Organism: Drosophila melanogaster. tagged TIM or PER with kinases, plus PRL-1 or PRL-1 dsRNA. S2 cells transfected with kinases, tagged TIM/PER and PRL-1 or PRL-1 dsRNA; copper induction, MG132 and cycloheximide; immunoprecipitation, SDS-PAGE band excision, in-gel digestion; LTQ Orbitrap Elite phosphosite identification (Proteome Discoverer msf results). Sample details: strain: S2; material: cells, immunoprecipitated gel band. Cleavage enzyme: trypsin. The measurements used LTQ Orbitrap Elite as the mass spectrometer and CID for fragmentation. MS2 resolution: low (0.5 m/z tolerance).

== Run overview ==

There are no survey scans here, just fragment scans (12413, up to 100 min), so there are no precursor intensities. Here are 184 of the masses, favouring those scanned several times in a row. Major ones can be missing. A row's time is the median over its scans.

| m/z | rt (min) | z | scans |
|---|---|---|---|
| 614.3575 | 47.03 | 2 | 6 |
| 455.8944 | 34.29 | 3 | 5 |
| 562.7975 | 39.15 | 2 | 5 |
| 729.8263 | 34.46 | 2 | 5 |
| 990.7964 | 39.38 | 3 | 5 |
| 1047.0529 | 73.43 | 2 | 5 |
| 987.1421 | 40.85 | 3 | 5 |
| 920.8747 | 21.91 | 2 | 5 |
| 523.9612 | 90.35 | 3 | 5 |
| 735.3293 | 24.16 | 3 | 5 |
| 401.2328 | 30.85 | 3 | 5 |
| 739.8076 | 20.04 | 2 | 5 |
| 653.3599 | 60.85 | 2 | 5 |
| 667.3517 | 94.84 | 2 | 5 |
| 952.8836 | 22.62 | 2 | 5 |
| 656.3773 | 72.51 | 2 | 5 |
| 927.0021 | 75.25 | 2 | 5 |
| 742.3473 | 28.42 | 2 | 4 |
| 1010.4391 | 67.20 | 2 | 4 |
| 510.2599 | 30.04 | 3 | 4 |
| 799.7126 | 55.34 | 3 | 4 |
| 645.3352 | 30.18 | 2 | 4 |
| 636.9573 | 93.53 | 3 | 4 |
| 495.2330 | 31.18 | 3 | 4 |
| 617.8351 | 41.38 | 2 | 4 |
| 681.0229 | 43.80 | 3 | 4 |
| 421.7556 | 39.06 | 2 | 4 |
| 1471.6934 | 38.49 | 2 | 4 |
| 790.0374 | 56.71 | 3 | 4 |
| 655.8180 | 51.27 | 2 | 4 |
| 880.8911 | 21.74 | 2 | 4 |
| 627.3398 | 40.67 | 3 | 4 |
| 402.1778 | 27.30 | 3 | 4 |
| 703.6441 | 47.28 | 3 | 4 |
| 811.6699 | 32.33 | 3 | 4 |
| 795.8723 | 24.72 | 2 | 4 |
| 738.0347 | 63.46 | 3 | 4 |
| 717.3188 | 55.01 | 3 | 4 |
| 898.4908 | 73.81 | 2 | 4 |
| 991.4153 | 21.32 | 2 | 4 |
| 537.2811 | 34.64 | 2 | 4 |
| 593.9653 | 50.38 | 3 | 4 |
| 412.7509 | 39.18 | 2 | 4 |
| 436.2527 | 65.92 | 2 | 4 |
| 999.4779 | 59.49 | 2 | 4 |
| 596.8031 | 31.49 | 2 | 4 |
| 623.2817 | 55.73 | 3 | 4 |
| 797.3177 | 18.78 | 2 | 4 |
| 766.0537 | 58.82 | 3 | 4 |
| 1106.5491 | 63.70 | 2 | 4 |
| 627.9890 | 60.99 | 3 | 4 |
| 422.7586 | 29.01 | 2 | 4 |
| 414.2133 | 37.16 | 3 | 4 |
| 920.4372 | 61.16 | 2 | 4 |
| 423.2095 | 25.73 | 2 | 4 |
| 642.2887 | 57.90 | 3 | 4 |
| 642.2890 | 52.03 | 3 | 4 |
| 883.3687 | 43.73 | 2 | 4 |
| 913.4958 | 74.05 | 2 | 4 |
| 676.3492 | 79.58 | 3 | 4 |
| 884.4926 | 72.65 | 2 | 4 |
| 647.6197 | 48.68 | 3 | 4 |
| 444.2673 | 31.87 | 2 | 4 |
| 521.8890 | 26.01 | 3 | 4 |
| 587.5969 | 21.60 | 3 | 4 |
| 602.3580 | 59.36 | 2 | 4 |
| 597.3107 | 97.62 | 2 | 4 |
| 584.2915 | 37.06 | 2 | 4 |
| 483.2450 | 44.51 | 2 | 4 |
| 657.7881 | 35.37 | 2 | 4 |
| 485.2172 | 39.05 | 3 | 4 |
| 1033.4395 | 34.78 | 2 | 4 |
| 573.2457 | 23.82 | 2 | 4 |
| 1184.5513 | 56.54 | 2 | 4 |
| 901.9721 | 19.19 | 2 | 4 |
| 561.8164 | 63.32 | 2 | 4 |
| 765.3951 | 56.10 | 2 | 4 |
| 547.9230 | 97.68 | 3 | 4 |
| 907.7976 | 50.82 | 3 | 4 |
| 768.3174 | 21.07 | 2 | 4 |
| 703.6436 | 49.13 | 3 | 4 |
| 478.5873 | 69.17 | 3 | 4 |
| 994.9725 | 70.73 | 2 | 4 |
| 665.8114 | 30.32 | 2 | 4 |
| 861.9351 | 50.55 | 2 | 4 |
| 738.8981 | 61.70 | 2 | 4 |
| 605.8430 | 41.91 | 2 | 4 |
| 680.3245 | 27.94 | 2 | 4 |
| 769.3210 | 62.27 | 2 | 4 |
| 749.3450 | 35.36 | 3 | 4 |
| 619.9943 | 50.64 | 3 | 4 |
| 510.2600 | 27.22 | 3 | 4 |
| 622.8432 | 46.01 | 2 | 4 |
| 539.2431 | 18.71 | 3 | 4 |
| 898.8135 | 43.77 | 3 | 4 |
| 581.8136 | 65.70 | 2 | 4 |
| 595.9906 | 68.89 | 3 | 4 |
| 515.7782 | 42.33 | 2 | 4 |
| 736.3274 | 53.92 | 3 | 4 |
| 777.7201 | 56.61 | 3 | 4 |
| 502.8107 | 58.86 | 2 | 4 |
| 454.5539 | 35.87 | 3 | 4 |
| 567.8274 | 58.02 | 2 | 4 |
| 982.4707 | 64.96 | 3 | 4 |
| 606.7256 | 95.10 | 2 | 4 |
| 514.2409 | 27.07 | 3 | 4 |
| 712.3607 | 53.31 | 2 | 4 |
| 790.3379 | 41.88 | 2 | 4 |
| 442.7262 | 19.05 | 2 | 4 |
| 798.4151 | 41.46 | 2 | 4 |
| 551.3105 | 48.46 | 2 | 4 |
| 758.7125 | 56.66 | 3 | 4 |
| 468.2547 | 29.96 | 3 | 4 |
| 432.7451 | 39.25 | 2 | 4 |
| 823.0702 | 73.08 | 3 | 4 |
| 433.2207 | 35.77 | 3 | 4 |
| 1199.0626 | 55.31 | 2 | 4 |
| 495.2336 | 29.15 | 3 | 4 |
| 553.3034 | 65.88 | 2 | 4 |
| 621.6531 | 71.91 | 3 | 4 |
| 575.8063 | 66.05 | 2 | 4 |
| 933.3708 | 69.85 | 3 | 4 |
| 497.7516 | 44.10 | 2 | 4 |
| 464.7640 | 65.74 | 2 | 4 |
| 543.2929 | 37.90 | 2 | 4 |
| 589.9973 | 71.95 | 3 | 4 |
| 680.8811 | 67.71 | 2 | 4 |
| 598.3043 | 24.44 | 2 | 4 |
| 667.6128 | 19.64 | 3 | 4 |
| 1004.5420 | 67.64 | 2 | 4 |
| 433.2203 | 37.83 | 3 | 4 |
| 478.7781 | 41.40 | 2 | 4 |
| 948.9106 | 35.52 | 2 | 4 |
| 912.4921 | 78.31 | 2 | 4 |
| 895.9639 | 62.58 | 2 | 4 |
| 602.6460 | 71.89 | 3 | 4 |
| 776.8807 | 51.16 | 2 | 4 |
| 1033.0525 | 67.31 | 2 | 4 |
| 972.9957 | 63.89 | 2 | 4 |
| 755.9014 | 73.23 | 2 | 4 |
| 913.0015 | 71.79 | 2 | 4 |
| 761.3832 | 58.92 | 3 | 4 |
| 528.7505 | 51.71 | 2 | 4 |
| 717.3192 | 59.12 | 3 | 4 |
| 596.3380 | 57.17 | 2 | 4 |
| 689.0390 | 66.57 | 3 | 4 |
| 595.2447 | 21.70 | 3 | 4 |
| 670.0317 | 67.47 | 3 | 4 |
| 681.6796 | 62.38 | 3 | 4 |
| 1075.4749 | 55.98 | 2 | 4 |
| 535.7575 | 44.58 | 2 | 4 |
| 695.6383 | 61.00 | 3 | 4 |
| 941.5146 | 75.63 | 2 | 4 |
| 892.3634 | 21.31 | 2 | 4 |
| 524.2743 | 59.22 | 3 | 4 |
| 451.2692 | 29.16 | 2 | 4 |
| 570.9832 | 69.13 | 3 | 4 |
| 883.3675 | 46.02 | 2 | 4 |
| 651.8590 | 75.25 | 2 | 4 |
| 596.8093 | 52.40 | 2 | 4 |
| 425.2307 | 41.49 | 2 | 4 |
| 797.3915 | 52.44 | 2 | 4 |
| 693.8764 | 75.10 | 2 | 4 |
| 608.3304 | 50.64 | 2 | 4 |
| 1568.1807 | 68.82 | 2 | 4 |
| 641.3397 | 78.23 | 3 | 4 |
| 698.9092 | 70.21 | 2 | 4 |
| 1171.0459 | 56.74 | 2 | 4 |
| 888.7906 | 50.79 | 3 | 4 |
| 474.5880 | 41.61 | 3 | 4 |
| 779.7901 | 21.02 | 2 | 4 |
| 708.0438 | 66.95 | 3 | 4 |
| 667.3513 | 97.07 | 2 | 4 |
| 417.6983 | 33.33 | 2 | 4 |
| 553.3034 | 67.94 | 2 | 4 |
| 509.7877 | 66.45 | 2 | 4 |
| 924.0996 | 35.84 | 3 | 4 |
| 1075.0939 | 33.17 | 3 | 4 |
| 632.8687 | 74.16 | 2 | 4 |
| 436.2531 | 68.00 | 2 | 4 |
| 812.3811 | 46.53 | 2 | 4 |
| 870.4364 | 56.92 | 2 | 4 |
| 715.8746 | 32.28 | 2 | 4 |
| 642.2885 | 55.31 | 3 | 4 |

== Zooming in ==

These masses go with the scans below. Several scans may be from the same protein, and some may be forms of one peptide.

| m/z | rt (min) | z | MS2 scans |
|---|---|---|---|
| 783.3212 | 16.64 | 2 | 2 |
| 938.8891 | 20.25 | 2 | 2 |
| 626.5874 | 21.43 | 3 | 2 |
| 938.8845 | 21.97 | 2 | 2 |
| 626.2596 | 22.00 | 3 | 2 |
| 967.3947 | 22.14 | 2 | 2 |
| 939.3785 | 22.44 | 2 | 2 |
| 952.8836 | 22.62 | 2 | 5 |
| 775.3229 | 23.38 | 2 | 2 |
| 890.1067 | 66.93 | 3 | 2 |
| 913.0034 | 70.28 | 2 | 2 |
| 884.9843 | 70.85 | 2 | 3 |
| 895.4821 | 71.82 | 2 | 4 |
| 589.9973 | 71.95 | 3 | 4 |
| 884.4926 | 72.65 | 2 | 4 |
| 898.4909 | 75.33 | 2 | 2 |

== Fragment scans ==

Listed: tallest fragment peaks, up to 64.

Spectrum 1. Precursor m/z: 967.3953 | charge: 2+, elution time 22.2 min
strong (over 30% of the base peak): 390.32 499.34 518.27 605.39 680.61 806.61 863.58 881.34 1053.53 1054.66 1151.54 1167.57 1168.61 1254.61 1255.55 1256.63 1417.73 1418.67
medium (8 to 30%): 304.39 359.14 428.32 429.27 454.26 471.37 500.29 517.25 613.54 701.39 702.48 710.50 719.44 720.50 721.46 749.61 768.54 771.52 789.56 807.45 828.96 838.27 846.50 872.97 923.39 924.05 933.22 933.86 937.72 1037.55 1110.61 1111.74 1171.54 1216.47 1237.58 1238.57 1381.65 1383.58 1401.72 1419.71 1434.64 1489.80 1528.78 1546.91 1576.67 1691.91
Call: (cam)-VSDSAYSNSC(cam)SNSQSQR
ID confidence: tentative, 60%
Other possibilities: VSD(cam)SAYSNSC(cam)SNSQSQR (doubtful, 15%)
From: Period circadian protein (per, P07663), if the peptide is right
Ion assignments (top candidate): 390.32 is y3, 518.27 is y4, 605.39 is y5, 719.44 is y6, 806.61 is y7, 1053.53 is y9, 1167.57 is y10, 1254.61 is y11, 1417.73 is y12, 359.14 is b3, 517.25 is b5, 680.61 is b6, 881.34 is b8, 701.39 is y6-H2O, 1237.58 is y11-NH3, 428.32 is b4-H2O, 499.34 is b5-H2O, 1110.61 is b10-H2O, 500.29 is b5-H2O iso1, 807.45 is y7 iso1, 1054.66 is y9 iso1

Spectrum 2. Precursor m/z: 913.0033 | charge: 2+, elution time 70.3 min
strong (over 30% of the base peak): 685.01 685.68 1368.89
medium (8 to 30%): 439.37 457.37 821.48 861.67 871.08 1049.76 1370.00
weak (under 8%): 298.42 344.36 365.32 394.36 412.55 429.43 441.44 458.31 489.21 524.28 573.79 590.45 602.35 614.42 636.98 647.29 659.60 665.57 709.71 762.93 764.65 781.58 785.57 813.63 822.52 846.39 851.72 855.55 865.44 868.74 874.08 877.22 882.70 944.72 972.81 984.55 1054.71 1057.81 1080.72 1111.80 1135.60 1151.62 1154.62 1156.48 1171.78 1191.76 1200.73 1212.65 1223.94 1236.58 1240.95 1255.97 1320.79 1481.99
Call: unassigned

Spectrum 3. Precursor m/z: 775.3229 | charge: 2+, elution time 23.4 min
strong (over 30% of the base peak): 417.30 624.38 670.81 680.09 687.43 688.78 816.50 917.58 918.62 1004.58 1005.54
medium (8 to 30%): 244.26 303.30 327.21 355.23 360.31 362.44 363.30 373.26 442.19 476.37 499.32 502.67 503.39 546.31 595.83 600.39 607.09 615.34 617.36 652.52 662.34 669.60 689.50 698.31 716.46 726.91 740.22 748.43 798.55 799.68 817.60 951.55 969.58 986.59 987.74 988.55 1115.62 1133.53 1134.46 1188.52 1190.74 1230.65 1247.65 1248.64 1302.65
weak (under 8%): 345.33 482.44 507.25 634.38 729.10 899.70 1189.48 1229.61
Call: (ac)-MEGGESTESTHNTK
ID confidence: confident, 99%
Other possibilities: -
From: Period circadian protein (per, P07663)
Ion assignments: 362.44 is y3, 499.32 is y4, 600.39 is y5, 687.43 is y6, 816.50 is y7, 917.58 is y8, 1004.58 is y9, 1133.53 is y10, 1190.74 is y11, 595.83 is y11 2+, 1247.65 is y12, 624.38 is y12 2+, 688.78 is y13 2+, 303.30 is b2, 360.31 is b3, 417.30 is b4, 546.31 is b5, 1188.52 is b11, 1302.65 is b12, 345.33 is y3-NH3, 482.44 is y4-NH3, 899.70 is y8-H2O, 986.59 is y9-H2O, 1115.62 is y10-H2O, 1229.61 is y12-H2O, 1230.65 is y12-NH3, 680.09 is y13-H2O 2+, 615.34 is b6-H2O, 716.46 is b7-H2O, 817.60 is y7 iso1, 918.62 is y8 iso1, 987.74 is y9-H2O iso1, 1005.54 is y9 iso1, 1134.46 is y10 iso1, 1189.48 is b11 iso1, 1248.64 is y12 iso1

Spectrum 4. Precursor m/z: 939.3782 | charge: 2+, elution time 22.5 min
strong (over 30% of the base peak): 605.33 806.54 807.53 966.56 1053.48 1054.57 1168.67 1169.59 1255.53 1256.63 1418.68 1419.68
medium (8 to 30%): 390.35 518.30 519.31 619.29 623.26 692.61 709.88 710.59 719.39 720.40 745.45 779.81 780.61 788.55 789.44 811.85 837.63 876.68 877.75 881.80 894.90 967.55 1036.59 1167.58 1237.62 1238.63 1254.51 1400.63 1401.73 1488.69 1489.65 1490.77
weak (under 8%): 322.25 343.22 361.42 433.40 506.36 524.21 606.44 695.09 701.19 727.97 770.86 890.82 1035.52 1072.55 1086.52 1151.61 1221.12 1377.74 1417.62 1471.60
Call: VSDSAYSN(deam)SC(cam)SNSQSQR
ID confidence: fairly confident, 95%
Other possibilities: -
From: Period circadian protein (per, P07663)
Ion assignments: 390.35 is y3, 518.30 is y4, 605.33 is y5, 719.39 is y6, 806.54 is y7, 966.56 is y8, 1053.48 is y9, 1168.67 is y10, 1255.53 is y11, 1418.68 is y12, 709.88 is y12 2+, 745.45 is y13 2+, 623.26 is b6, 710.59 is b7, 1072.55 is b10, 1488.69 is b14, 788.55 is y7-H2O, 1035.52 is y9-H2O, 1036.59 is y9-NH3, 1151.61 is y10-NH3, 1237.62 is y11-H2O, 1238.63 is y11-NH3, 1400.63 is y12-H2O, 837.63 is y15-H2O 2+, 361.42 is a4, 606.44 is y5 iso1, 720.40 is y6 iso1, 807.53 is y7 iso1, 967.55 is y8 iso1, 1169.59 is y10 iso1, 1256.63 is y11 iso1, 1401.73 is y12-H2O iso1, 1419.68 is y12 iso1

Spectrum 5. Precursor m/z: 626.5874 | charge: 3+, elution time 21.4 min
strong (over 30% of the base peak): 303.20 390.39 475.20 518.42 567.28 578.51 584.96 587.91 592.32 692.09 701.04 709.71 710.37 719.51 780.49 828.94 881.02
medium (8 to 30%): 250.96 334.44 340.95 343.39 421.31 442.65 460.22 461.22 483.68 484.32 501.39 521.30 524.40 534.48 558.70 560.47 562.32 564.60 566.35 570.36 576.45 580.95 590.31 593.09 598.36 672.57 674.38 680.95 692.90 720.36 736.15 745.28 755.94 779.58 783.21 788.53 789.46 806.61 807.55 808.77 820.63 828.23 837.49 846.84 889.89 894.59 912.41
Same neutral mass as scan 4, in a different charge state. The peaks in common include that scan's y3, y4, y6, y7 and y12 2+.
Call: VSDSAYSN(deam)SC(cam)SNSQSQR
ID confidence: fairly confident, 90%
Other possibilities: VSDSAYSNSC(cam)SN(deam)SQSQR (doubtful, 10%)
From: Period circadian protein (per, P07663)
Ion assignments (top candidate): 303.20 is y2, 390.39 is y3, 518.42 is y4, 719.51 is y6, 806.61 is y7, 584.96 is y10 2+, 709.71 is y12 2+, 889.89 is y16 2+, 460.22 is b5, 912.41 is b9, 680.95 is b13 2+, 501.39 is y4-NH3, 745.28 is y13 2+ or b14 2+, 788.53 is b15 2+ or y7-H2O, 720.36 is y6 iso1

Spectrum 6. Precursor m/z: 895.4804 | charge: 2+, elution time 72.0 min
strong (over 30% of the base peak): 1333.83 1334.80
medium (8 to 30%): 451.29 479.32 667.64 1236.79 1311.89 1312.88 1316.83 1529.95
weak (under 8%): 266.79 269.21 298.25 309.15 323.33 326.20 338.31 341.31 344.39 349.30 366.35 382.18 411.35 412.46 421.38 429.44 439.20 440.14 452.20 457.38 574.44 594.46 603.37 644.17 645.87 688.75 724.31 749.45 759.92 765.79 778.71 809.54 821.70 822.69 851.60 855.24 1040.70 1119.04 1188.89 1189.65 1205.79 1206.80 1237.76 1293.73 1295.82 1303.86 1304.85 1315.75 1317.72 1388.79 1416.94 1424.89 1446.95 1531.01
Call: GGSAAIPPVTLTESLLNK + a sodium ion in place of a proton (+21.982 Da) (site open)
ID confidence: fairly confident, 90%
Other possibilities: -
From: a variant or close relative of Period circadian protein (per, P07663)
Ion assignments: 574.44 is y5, 1040.70 is y9, 1236.79 is y11, 1333.83 is y12, 667.64 is y12 2+, 1446.95 is y13, 344.39 is b5, 457.38 is b6, 851.60 is b10, 1416.94 is b15, 1529.95 is b16, 1315.75 is y12-H2O, 1316.83 is y12-NH3, 326.20 is b5-H2O, 439.20 is b6-H2O, 429.44 is a6, 1237.76 is y11 iso1, 1317.72 is y12-NH3 iso1, 1334.80 is y12 iso1, 1531.01 is b16 iso1

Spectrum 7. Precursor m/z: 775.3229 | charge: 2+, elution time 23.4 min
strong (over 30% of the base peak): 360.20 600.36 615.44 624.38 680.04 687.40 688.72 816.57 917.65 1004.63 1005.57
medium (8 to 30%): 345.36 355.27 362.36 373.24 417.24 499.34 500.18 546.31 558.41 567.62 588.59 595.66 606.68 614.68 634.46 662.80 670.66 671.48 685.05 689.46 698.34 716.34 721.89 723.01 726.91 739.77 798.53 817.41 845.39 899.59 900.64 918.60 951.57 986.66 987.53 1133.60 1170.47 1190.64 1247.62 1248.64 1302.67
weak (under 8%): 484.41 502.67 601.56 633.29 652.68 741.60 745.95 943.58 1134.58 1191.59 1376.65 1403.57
The same precursor as scan 3 and at about the same time. The peaks in common include scan 3's y7, y8, y9, y10, y11, y12, y12 2+ and y13 2+.
Call: (ac)-MEGGESTESTHNTK
ID confidence: confident, 99%
Other possibilities: -
From: Period circadian protein (per, P07663)
Ion assignments: 362.36 is y3, 499.34 is y4, 600.36 is y5, 687.40 is y6, 816.57 is y7, 917.65 is y8, 1004.63 is y9, 1133.60 is y10, 567.62 is y10 2+, 1190.64 is y11, 1247.62 is y12, 624.38 is y12 2+, 1376.65 is y13, 688.72 is y13 2+, 360.20 is b3, 417.24 is b4, 546.31 is b5, 633.29 is b6, 1302.67 is b12, 1403.57 is b13, 345.36 is y3-NH3, 680.04 is y13-H2O 2+, 716.34 is b7-H2O, 845.39 is b8-H2O, 1170.47 is b11-H2O, 615.44 is b6-H2O or y12-H2O 2+, 500.18 is y4 iso1, 817.41 is y7 iso1, 918.60 is y8 iso1, 1005.57 is y9 iso1, 1134.58 is y10 iso1, 1191.59 is y11 iso1, 1248.64 is y12 iso1

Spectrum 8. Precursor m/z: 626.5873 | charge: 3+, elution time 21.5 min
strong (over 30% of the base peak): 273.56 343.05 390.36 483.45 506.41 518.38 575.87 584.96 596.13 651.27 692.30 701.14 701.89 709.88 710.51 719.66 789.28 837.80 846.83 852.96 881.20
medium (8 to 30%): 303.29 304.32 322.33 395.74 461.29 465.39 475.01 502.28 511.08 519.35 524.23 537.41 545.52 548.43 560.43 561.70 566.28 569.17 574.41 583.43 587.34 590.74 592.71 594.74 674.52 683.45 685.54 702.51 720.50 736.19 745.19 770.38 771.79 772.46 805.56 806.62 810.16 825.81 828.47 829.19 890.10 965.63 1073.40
Same precursor as scan 5 and at about the same time. Shared peaks include scan 5's y2, y3, y4, y6, y7, y10 2+, y12 2+ and y16 2+.
Call: VSDSAYSN(deam)SC(cam)SNSQSQR
ID confidence: fairly confident, 90%
Other possibilities: -
From: Period circadian protein (per, P07663)
Ion assignments: 303.29 is y2, 390.36 is y3, 518.38 is y4, 719.66 is y6, 806.62 is y7, 584.96 is y10 2+, 709.88 is y12 2+, 789.28 is y14 2+, 890.10 is y16 2+, 587.34 is y5-H2O, 702.51 is y6-NH3, 745.19 is b14 2+ or y13 2+, 519.35 is y4 iso1, 720.50 is y6 iso1

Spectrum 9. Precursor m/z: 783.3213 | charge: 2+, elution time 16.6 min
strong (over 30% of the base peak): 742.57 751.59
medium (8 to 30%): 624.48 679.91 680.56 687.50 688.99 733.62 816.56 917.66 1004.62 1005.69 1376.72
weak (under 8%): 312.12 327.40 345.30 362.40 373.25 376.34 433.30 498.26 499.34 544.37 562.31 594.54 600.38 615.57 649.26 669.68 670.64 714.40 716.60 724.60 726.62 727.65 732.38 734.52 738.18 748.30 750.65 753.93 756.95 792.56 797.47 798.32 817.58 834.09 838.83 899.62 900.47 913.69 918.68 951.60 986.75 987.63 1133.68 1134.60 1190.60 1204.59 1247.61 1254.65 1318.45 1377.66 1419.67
Compared with scan 3, the neutral mass is about 16.00 Da heavier. Recurring here: that scan's y7, y8, y9, y10, y11, y12, y12 2+ and y13 2+. Shifted by that mass: scan 3's b3 to 376.34, b4 to 433.30, b5 to 562.31, b11 to 1204.59.
Call: (ac)-M(ox)EGGESTESTHNTK
ID confidence: confident, 99%
Other possibilities: -
From: Period circadian protein (per, P07663)
Ion assignments: 362.40 is y3, 499.34 is y4, 600.38 is y5, 687.50 is y6, 816.56 is y7, 917.66 is y8, 1004.62 is y9, 1133.68 is y10, 1190.60 is y11, 1247.61 is y12, 624.48 is y12 2+, 1376.72 is y13, 688.99 is y13 2+, 376.34 is b3, 433.30 is b4, 562.31 is b5, 649.26 is b6, 1204.59 is b11, 1419.67 is b13, 345.30 is y3-NH3, 899.62 is y8-H2O, 679.91 is y13-H2O 2+, 544.37 is b5-H2O, 732.38 is b7-H2O, 817.58 is y7 iso1, 918.68 is y8 iso1, 1005.69 is y9 iso1, 1377.66 is y13 iso1

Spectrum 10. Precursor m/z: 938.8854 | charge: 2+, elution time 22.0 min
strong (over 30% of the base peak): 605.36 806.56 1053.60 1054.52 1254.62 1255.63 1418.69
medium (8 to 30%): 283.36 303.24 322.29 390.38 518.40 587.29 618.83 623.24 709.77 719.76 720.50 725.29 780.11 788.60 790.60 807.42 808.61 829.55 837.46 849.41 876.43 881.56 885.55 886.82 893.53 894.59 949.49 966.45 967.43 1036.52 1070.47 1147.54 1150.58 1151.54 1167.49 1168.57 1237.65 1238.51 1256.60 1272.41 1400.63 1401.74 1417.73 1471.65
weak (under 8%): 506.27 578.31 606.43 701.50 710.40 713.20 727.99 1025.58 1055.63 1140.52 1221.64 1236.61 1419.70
Relative to scan 8, this peptide measures about 0.98 Da lighter. Shared peaks include scan 8's y2, y3, y4 and y7.
Call: VSDSAYSNSC(cam)SNSQSQR
ID confidence: confident, 99%
Other possibilities: -
From: Period circadian protein (per, P07663)
Ion assignments: 303.24 is y2, 390.38 is y3, 518.40 is y4, 605.36 is y5, 806.56 is y7, 966.45 is y8, 1053.60 is y9, 1167.49 is y10, 1254.62 is y11, 1417.73 is y12, 623.24 is b6, 710.40 is b7, 1272.41 is b12, 587.29 is y5-H2O, 701.50 is y6-H2O, 949.49 is y8-NH3, 1036.52 is y9-NH3, 1150.58 is y10-NH3, 1236.61 is y11-H2O, 1237.65 is y11-NH3, 1400.63 is y12-NH3, 1471.65 is y13-NH3, 893.53 is b9-H2O, 894.59 is b9-NH3, 1054.52 is b10-NH3, 1140.52 is b11-H2O, 788.60 is y14 2+ or y7-H2O, 606.43 is y5 iso1, 1055.63 is b10-NH3 iso1, 1151.54 is y10-NH3 iso1, 1238.51 is y11-NH3 iso1, 1255.63 is y11 iso1, 1401.74 is y12-NH3 iso1

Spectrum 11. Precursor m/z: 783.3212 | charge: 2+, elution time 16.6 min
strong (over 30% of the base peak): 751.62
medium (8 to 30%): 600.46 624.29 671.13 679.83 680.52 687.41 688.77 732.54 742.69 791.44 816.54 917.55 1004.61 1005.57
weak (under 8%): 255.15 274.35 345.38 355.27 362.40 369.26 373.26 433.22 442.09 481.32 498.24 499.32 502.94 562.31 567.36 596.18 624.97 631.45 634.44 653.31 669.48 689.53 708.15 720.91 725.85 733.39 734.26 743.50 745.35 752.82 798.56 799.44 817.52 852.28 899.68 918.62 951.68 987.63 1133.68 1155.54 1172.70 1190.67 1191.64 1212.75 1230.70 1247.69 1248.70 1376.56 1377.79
Same precursor as scan 9 and at about the same time. Recurring here: that scan's y7, y8, y9, y10, y11, y12, y12 2+ and y13 2+.
Call: (ac)-M(ox)EGGESTESTHNTK
ID confidence: confident, 99%
Other possibilities: -
From: Period circadian protein (per, P07663)
Ion assignments: 362.40 is y3, 499.32 is y4, 600.46 is y5, 687.41 is y6, 816.54 is y7, 917.55 is y8, 1004.61 is y9, 502.94 is y9 2+, 1133.68 is y10, 567.36 is y10 2+, 1190.67 is y11, 1247.69 is y12, 624.29 is y12 2+, 688.77 is y13 2+, 433.22 is b4, 562.31 is b5, 345.38 is y3-NH3, 669.48 is y6-H2O, 798.56 is y7-H2O, 899.68 is y8-H2O, 987.63 is y9-NH3, 1172.70 is y11-H2O, 679.83 is y13-H2O 2+, 817.52 is y7 iso1, 918.62 is y8 iso1, 1005.57 is y9 iso1, 1191.64 is y11 iso1

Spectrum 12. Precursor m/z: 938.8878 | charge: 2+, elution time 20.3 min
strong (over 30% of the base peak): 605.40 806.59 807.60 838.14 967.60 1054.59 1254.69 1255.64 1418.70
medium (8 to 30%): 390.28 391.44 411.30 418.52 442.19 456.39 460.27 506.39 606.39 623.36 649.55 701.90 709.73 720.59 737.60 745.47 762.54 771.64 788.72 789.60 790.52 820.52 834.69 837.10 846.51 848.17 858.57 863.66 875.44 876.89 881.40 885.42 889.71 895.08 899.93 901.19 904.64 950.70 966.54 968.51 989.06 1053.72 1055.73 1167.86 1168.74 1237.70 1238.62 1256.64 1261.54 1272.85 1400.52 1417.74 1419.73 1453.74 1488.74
The same precursor as scan 10, but 2 min earlier. Recurring here: that scan's y3, y5, y7, y8, y9, y10, y11 and y12.
Call: VSDSAYSNSC(cam)SNSQSQR
ID confidence: confident, 99%
Other possibilities: -
From: Period circadian protein (per, P07663)
Ion assignments: 390.28 is y3, 605.40 is y5, 806.59 is y7, 966.54 is y8, 1053.72 is y9, 1167.86 is y10, 1254.69 is y11, 1417.74 is y12, 709.73 is y12 2+, 1488.74 is y13, 889.71 is y16 2+, 460.27 is b5, 623.36 is b6, 1272.85 is b12, 789.60 is y7-NH3, 1237.70 is y11-NH3, 1054.59 is b10-NH3, 1255.64 is b12-NH3, 606.39 is y5 iso1, 790.52 is y7-NH3 iso1, 1055.73 is b10-NH3 iso1, 1168.74 is y10 iso1, 1238.62 is y11-NH3 iso1, 1256.64 is b12-NH3 iso1

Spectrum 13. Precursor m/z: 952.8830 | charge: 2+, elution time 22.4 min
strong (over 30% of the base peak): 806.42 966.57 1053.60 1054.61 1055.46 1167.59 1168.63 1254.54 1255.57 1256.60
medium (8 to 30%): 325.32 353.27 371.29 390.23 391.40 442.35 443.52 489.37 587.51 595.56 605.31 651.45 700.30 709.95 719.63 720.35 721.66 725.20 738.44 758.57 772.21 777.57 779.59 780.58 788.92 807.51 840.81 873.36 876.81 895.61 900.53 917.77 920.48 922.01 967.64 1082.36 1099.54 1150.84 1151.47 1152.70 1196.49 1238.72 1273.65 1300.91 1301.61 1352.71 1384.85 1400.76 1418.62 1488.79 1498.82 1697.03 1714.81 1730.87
Call: (fo)-VSDSAYSNSC(cam)SNSQSQR
ID confidence: tentative, 40%
Other possibilities: VSDS(fo)AYSNSC(cam)SNSQSQR (doubtful, 25%); VS(fo)DSAYSNSC(cam)SNSQSQR (doubtful, 25%)
From: Period circadian protein (per, P07663)
Ion assignments (top candidate): 390.23 is y3, 605.31 is y5, 719.63 is y6, 806.42 is y7, 966.57 is y8, 1053.60 is y9, 1167.59 is y10, 1254.54 is y11, 1488.79 is y13, 651.45 is b6, 738.44 is b7, 1099.54 is b10, 1730.87 is b16, 720.35 is b7-H2O, 1082.36 is b10-NH3, 807.51 is y7 iso1, 1168.63 is y10 iso1

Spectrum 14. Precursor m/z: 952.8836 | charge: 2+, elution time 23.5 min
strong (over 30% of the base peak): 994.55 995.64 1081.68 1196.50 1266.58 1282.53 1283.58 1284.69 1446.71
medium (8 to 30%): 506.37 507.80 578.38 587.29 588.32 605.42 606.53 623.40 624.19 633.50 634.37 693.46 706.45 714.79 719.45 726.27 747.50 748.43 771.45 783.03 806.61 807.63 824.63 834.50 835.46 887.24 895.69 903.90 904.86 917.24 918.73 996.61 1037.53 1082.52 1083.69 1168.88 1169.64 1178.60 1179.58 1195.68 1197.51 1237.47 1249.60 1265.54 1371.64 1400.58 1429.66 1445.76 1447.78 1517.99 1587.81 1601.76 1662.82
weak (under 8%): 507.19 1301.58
Against scan 12, this peptide measures about 27.99 Da heavier. Shared peaks include scan 12's b6 and y5. Shifted by that mass: that scan's y7 to 834.50, y8 to 994.55, y9 to 1081.68, y10 to 1195.68, y11 to 1282.53.
Call: VSDSAYSNSC(cam)S(fo)NSQSQR
ID confidence: tentative, 60%
Other possibilities: VSDSAYSNSC(cam)SNS(fo)QSQR (doubtful, 15%); VSDSAYSNSC(cam)SNSQS(fo)QR (doubtful, 15%)
From: Period circadian protein (per, P07663)
Ion assignments (top candidate): 605.42 is y5, 719.45 is y6, 834.50 is y7, 994.55 is y8, 1081.68 is y9, 1195.68 is y10, 1282.53 is y11, 1445.76 is y12, 623.40 is b6, 1178.60 is y10-NH3, 1283.58 is b12-NH3, 606.53 is y5 iso1, 1082.52 is y9 iso1, 1284.69 is b12-NH3 iso1

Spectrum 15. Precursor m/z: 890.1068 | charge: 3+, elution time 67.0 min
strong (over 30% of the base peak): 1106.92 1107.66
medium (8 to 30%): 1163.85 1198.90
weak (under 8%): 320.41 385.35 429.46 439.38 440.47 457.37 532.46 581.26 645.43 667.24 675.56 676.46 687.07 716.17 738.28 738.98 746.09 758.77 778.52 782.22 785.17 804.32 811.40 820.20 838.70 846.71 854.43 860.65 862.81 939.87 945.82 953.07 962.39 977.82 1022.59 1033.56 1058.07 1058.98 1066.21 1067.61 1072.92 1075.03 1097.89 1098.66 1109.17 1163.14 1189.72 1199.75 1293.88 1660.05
Call: GGSAAIPPVTLTESLLNKHN(deam)DEM(ox)EK
ID confidence: leaning, 75%
Other possibilities: GGSAAIPPVTLTESLLN(deam)KHNDEM(ox)EK (doubtful, 10%)
From: a variant or close relative of Period circadian protein (per, P07663)
Ion assignments (top candidate): 667.24 is y5, 1058.07 is y18 2+, 1106.92 is y19 2+, 1163.14 is y20 2+, 1198.90 is y21 2+, 457.37 is b6, 439.38 is b6-H2O

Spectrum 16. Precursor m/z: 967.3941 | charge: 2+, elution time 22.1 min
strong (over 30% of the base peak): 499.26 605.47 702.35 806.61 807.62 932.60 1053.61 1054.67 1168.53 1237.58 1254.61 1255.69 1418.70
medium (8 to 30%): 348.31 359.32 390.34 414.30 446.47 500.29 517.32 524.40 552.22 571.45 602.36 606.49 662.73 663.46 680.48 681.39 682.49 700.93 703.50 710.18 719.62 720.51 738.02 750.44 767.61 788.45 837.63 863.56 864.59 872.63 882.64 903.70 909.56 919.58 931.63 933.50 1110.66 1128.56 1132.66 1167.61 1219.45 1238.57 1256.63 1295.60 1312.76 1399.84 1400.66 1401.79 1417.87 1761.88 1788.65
Call: (cam)-VSDSAYSNSC(cam)SNSQSQR
ID confidence: tentative, 40%
Other possibilities: VSD(cam)SAYSNSC(cam)SNSQSQR (doubtful, 30%)
From: Period circadian protein (per, P07663), if the peptide is right
Ion assignments (top candidate): 390.34 is y3, 605.47 is y5, 719.62 is y6, 806.61 is y7, 1053.61 is y9, 1167.61 is y10, 1254.61 is y11, 1417.87 is y12, 359.32 is b3, 446.47 is b4, 517.32 is b5, 680.48 is b6, 767.61 is b7, 1128.56 is b10, 1400.66 is y12-NH3, 499.26 is b5-H2O, 663.46 is b6-NH3, 863.56 is b8-H2O, 864.59 is b8-NH3, 1110.66 is b10-H2O, 788.45 is y14 2+ or y7-H2O, 500.29 is b5-H2O iso1, 606.49 is y5 iso1, 681.39 is b6 iso1, 1401.79 is y12-NH3 iso1

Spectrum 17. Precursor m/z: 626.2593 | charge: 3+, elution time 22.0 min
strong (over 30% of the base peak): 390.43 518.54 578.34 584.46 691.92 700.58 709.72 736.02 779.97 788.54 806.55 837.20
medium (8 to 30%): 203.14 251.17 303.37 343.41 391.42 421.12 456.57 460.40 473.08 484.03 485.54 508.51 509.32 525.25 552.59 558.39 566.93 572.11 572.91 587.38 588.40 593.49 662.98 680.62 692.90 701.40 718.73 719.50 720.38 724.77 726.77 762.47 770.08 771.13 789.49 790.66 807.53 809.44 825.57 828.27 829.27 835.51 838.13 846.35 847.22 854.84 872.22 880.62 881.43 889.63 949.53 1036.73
The same neutral mass as scan 10, at another charge and at about the same time. Shared peaks include that scan's y2, y3, y4 and y7.
Call: VSDSAYSNSC(cam)SNSQSQR
ID confidence: confident, 99%
Other possibilities: -
From: Period circadian protein (per, P07663)
Ion assignments: 303.37 is y2, 390.43 is y3, 518.54 is y4, 719.50 is y6, 806.55 is y7, 484.03 is y8 2+, 584.46 is y10 2+, 709.72 is y12 2+, 889.63 is y16 2+, 460.40 is b5, 456.57 is b9 2+, 680.62 is b13 2+

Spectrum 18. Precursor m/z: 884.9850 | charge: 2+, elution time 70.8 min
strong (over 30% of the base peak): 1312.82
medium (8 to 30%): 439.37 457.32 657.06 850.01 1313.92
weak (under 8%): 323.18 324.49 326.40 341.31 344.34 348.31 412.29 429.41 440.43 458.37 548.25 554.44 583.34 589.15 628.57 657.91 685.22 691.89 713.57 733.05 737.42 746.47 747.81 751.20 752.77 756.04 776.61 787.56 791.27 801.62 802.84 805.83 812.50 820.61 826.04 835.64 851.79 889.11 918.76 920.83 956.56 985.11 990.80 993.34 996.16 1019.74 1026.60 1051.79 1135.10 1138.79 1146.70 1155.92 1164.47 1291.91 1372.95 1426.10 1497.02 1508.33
Relative to scan 6, the neutral mass is about 20.99 Da lighter. Recurring here: that scan's b5, b6 and b10. Shifted by that mass, divided by the ion's charge: scan 6's y9 to 1019.74, y12 to 1312.82, y12 2+ to 657.06, y13 to 1426.10.
Call: GGSAAIPPVTLTESLLN(deam)K
ID confidence: leaning, 80%
Other possibilities: -
From: a variant or close relative of Period circadian protein (per, P07663), if the peptide is right
Ion assignments: 918.76 is y8, 1019.74 is y9, 1312.82 is y12, 657.06 is y12 2+, 1426.10 is y13, 713.57 is y13 2+, 344.34 is b5, 457.32 is b6, 554.44 is b7, 851.79 is b10, 326.40 is b5-H2O, 439.37 is b6-H2O, 429.41 is a6, 440.43 is b6-H2O iso1, 458.37 is b6 iso1, 1313.92 is y12 iso1

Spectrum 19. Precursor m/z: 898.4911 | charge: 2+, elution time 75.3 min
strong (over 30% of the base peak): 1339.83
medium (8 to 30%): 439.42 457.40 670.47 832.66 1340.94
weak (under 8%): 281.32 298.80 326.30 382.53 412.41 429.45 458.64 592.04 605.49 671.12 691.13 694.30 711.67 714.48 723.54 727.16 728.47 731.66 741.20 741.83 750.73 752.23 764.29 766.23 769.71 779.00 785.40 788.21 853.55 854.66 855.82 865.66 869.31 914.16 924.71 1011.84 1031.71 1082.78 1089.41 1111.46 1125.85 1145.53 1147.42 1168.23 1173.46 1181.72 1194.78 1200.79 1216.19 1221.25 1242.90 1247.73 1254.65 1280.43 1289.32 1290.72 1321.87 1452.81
Call: no confident match

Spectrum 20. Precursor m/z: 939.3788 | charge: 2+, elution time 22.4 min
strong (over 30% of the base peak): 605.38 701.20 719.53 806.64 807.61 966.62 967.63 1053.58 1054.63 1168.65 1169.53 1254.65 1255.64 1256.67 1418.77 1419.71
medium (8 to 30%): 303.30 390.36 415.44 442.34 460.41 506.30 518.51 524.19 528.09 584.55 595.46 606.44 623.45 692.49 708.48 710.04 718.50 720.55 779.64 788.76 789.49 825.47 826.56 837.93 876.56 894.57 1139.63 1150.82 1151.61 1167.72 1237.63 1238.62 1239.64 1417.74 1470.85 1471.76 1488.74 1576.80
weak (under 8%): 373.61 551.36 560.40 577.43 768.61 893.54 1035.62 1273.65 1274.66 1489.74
The same precursor as scan 4 and at about the same time. Recurring here: scan 4's y6, y7, y8, y9, y10, y11, y12 and y12 2+.
Call: VSDSAYSN(deam)SC(cam)SNSQSQR
ID confidence: leaning, 80%
Other possibilities: VSDSAYSNSC(cam)SN(deam)SQSQR (doubtful, 20%)
From: Period circadian protein (per, P07663)
Ion assignments (top candidate): 303.30 is y2, 390.36 is y3, 518.51 is y4, 719.53 is y6, 806.64 is y7, 966.62 is y8, 1053.58 is y9, 1168.65 is y10, 1255.64 is y11, 1418.77 is y12, 710.04 is y12 2+, 1576.80 is y14, 460.41 is b5, 623.45 is b6, 825.47 is b8, 1273.65 is b12, 1488.74 is b14, 1035.62 is y9-H2O, 1237.63 is y11-H2O, 1238.62 is y11-NH3, 442.34 is b5-H2O, 692.49 is b7-H2O, 894.57 is b9-H2O, 595.46 is a6, 605.38 is y5 or b6-H2O, 1471.76 is y13-H2O or b14-NH3, 826.56 is b8 iso1, 1054.63 is y9 iso1, 1239.64 is y11-NH3 iso1, 1256.67 is y11 iso1, 1274.66 is b12 iso1, 1419.71 is y12 iso1

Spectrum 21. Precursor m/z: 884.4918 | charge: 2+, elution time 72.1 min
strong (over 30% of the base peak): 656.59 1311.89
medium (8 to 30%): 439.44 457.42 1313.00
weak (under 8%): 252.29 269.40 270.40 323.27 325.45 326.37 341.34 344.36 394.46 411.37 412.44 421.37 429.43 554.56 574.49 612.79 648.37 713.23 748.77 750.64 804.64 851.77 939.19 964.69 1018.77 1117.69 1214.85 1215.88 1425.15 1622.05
Compared with scan 6, the neutral mass is about 21.98 Da lighter. Recurring here: scan 6's b5, b6 and y5. Shifted by that mass, divided by the ion's charge: scan 6's y9 to 1018.77, y11 to 1214.85, y12 to 1311.89, y12 2+ to 656.59, y13 to 1425.15.
Call: GGSAAIPPVTLTESLLNK
ID confidence: confident, 99%
Other possibilities: -
From: a variant or close relative of Period circadian protein (per, P07663)
Ion assignments: 574.49 is y5, 804.64 is y7, 1018.77 is y9, 1117.69 is y10, 1214.85 is y11, 1311.89 is y12, 656.59 is y12 2+, 1425.15 is y13, 713.23 is y13 2+, 344.36 is b5, 457.42 is b6, 554.56 is b7, 750.64 is b9, 964.69 is b11, 1622.05 is b17, 326.37 is b5-H2O, 439.44 is b6-H2O, 429.43 is a6, 1215.88 is y11 iso1, 1313.00 is y12 iso1

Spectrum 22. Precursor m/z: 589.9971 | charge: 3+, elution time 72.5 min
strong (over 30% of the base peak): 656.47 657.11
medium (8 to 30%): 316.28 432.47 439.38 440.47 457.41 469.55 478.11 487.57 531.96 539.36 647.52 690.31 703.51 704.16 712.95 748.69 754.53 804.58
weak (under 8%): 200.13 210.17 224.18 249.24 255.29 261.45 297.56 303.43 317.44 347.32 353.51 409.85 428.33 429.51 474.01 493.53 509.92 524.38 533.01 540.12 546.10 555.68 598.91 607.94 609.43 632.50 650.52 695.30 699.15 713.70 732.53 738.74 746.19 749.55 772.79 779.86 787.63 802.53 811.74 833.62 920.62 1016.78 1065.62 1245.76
Same neutral mass as scan 21, at another charge and at about the same time. Shared peaks include that scan's b6, y7, y12 2+ and y13 2+.
Call: GGSAAIPPVTLTESLLNK
ID confidence: confident, 99%
Other possibilities: -
From: a variant or close relative of Period circadian protein (per, P07663)
Ion assignments: 261.45 is y2, 487.57 is y4, 703.51 is y6, 804.58 is y7, 509.92 is y9 2+, 607.94 is y11 2+, 656.47 is y12 2+, 712.95 is y13 2+, 748.69 is y14 2+, 457.41 is b6, 1065.62 is b12, 754.53 is b16 2+, 811.74 is b17 2+, 469.55 is y4-H2O, 787.63 is y7-NH3, 647.52 is y12-H2O 2+, 704.16 is y13-H2O 2+, 255.29 is b4-H2O, 439.38 is b6-H2O, 732.53 is b9-H2O, 833.62 is b10-H2O, 316.28 is a5

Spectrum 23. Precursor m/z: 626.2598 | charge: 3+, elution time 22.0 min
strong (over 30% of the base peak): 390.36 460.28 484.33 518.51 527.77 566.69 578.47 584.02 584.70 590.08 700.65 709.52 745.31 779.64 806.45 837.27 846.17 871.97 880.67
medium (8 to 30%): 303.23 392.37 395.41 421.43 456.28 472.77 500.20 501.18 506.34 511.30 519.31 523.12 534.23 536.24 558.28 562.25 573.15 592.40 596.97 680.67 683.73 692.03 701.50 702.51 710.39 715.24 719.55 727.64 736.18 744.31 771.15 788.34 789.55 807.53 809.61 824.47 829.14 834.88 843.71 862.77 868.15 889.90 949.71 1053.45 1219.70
The same neutral mass as scan 10, in a different charge state and at about the same time. The peaks in common include scan 10's y2, y3, y4 and y7.
Call: VSDSAYSNSC(cam)SNSQSQR
ID confidence: confident, 99%
Other possibilities: -
From: Period circadian protein (per, P07663)
Ion assignments: 303.23 is y2, 390.36 is y3, 518.51 is y4, 719.55 is y6, 806.45 is y7, 584.70 is y10 2+, 709.52 is y12 2+, 846.17 is y15 2+, 460.28 is b5, 824.47 is b8, 456.28 is b9 2+, 536.24 is b10 2+, 680.67 is b13 2+, 1053.45 is y9 or b10-H2O, 807.53 is y7 iso1

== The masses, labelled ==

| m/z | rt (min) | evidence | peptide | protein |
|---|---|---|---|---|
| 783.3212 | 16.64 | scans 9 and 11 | (ac)-M(ox)EGGESTESTHNTK | per |
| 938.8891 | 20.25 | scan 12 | VSDSAYSNSC(cam)SNSQSQR | per |
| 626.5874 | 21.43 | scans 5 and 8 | VSDSAYSN(deam)SC(cam)SNSQSQR | per |
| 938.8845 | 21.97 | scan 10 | VSDSAYSNSC(cam)SNSQSQR | per |
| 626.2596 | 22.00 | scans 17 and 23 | VSDSAYSNSC(cam)SNSQSQR | per |
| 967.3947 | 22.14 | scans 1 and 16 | (cam)-VSDSAYSNSC(cam)SNSQSQR (uncertain) | per, if the peptide is right |
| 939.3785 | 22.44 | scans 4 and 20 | VSDSAYSN(deam)SC(cam)SNSQSQR | per |
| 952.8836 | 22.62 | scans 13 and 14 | VSDSAYSNSC(cam)S(fo)NSQSQR (site uncertain) | per |
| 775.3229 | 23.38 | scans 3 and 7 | (ac)-MEGGESTESTHNTK | per |
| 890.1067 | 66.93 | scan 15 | GGSAAIPPVTLTESLLNKHN(deam)DEM(ox)EK (site uncertain) | a variant or close relative of per |
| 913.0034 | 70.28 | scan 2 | no label | - |
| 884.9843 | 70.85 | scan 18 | GGSAAIPPVTLTESLLN(deam)K (uncertain) | a variant or close relative of per, if the peptide is right |
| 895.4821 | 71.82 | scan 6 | GGSAAIPPVTLTESLLNK + a sodium ion in place of a proton (+21.982 Da) (site open) | a variant or close relative of per |
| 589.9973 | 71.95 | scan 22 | GGSAAIPPVTLTESLLNK | a variant or close relative of per |
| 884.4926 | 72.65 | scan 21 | GGSAAIPPVTLTESLLNK | a variant or close relative of per |
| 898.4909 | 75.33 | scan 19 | no label | - |

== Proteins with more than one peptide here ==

- Scans 3, 4, 5, 6, 7, 8, 9, 10, 11, 12, 13, 14, 15, 17, 20, 21, 22 and 23: 4 peptides of Period circadian protein (per, P07663) or of its close relatives. Scans 1, 16 and 18 may belong here too.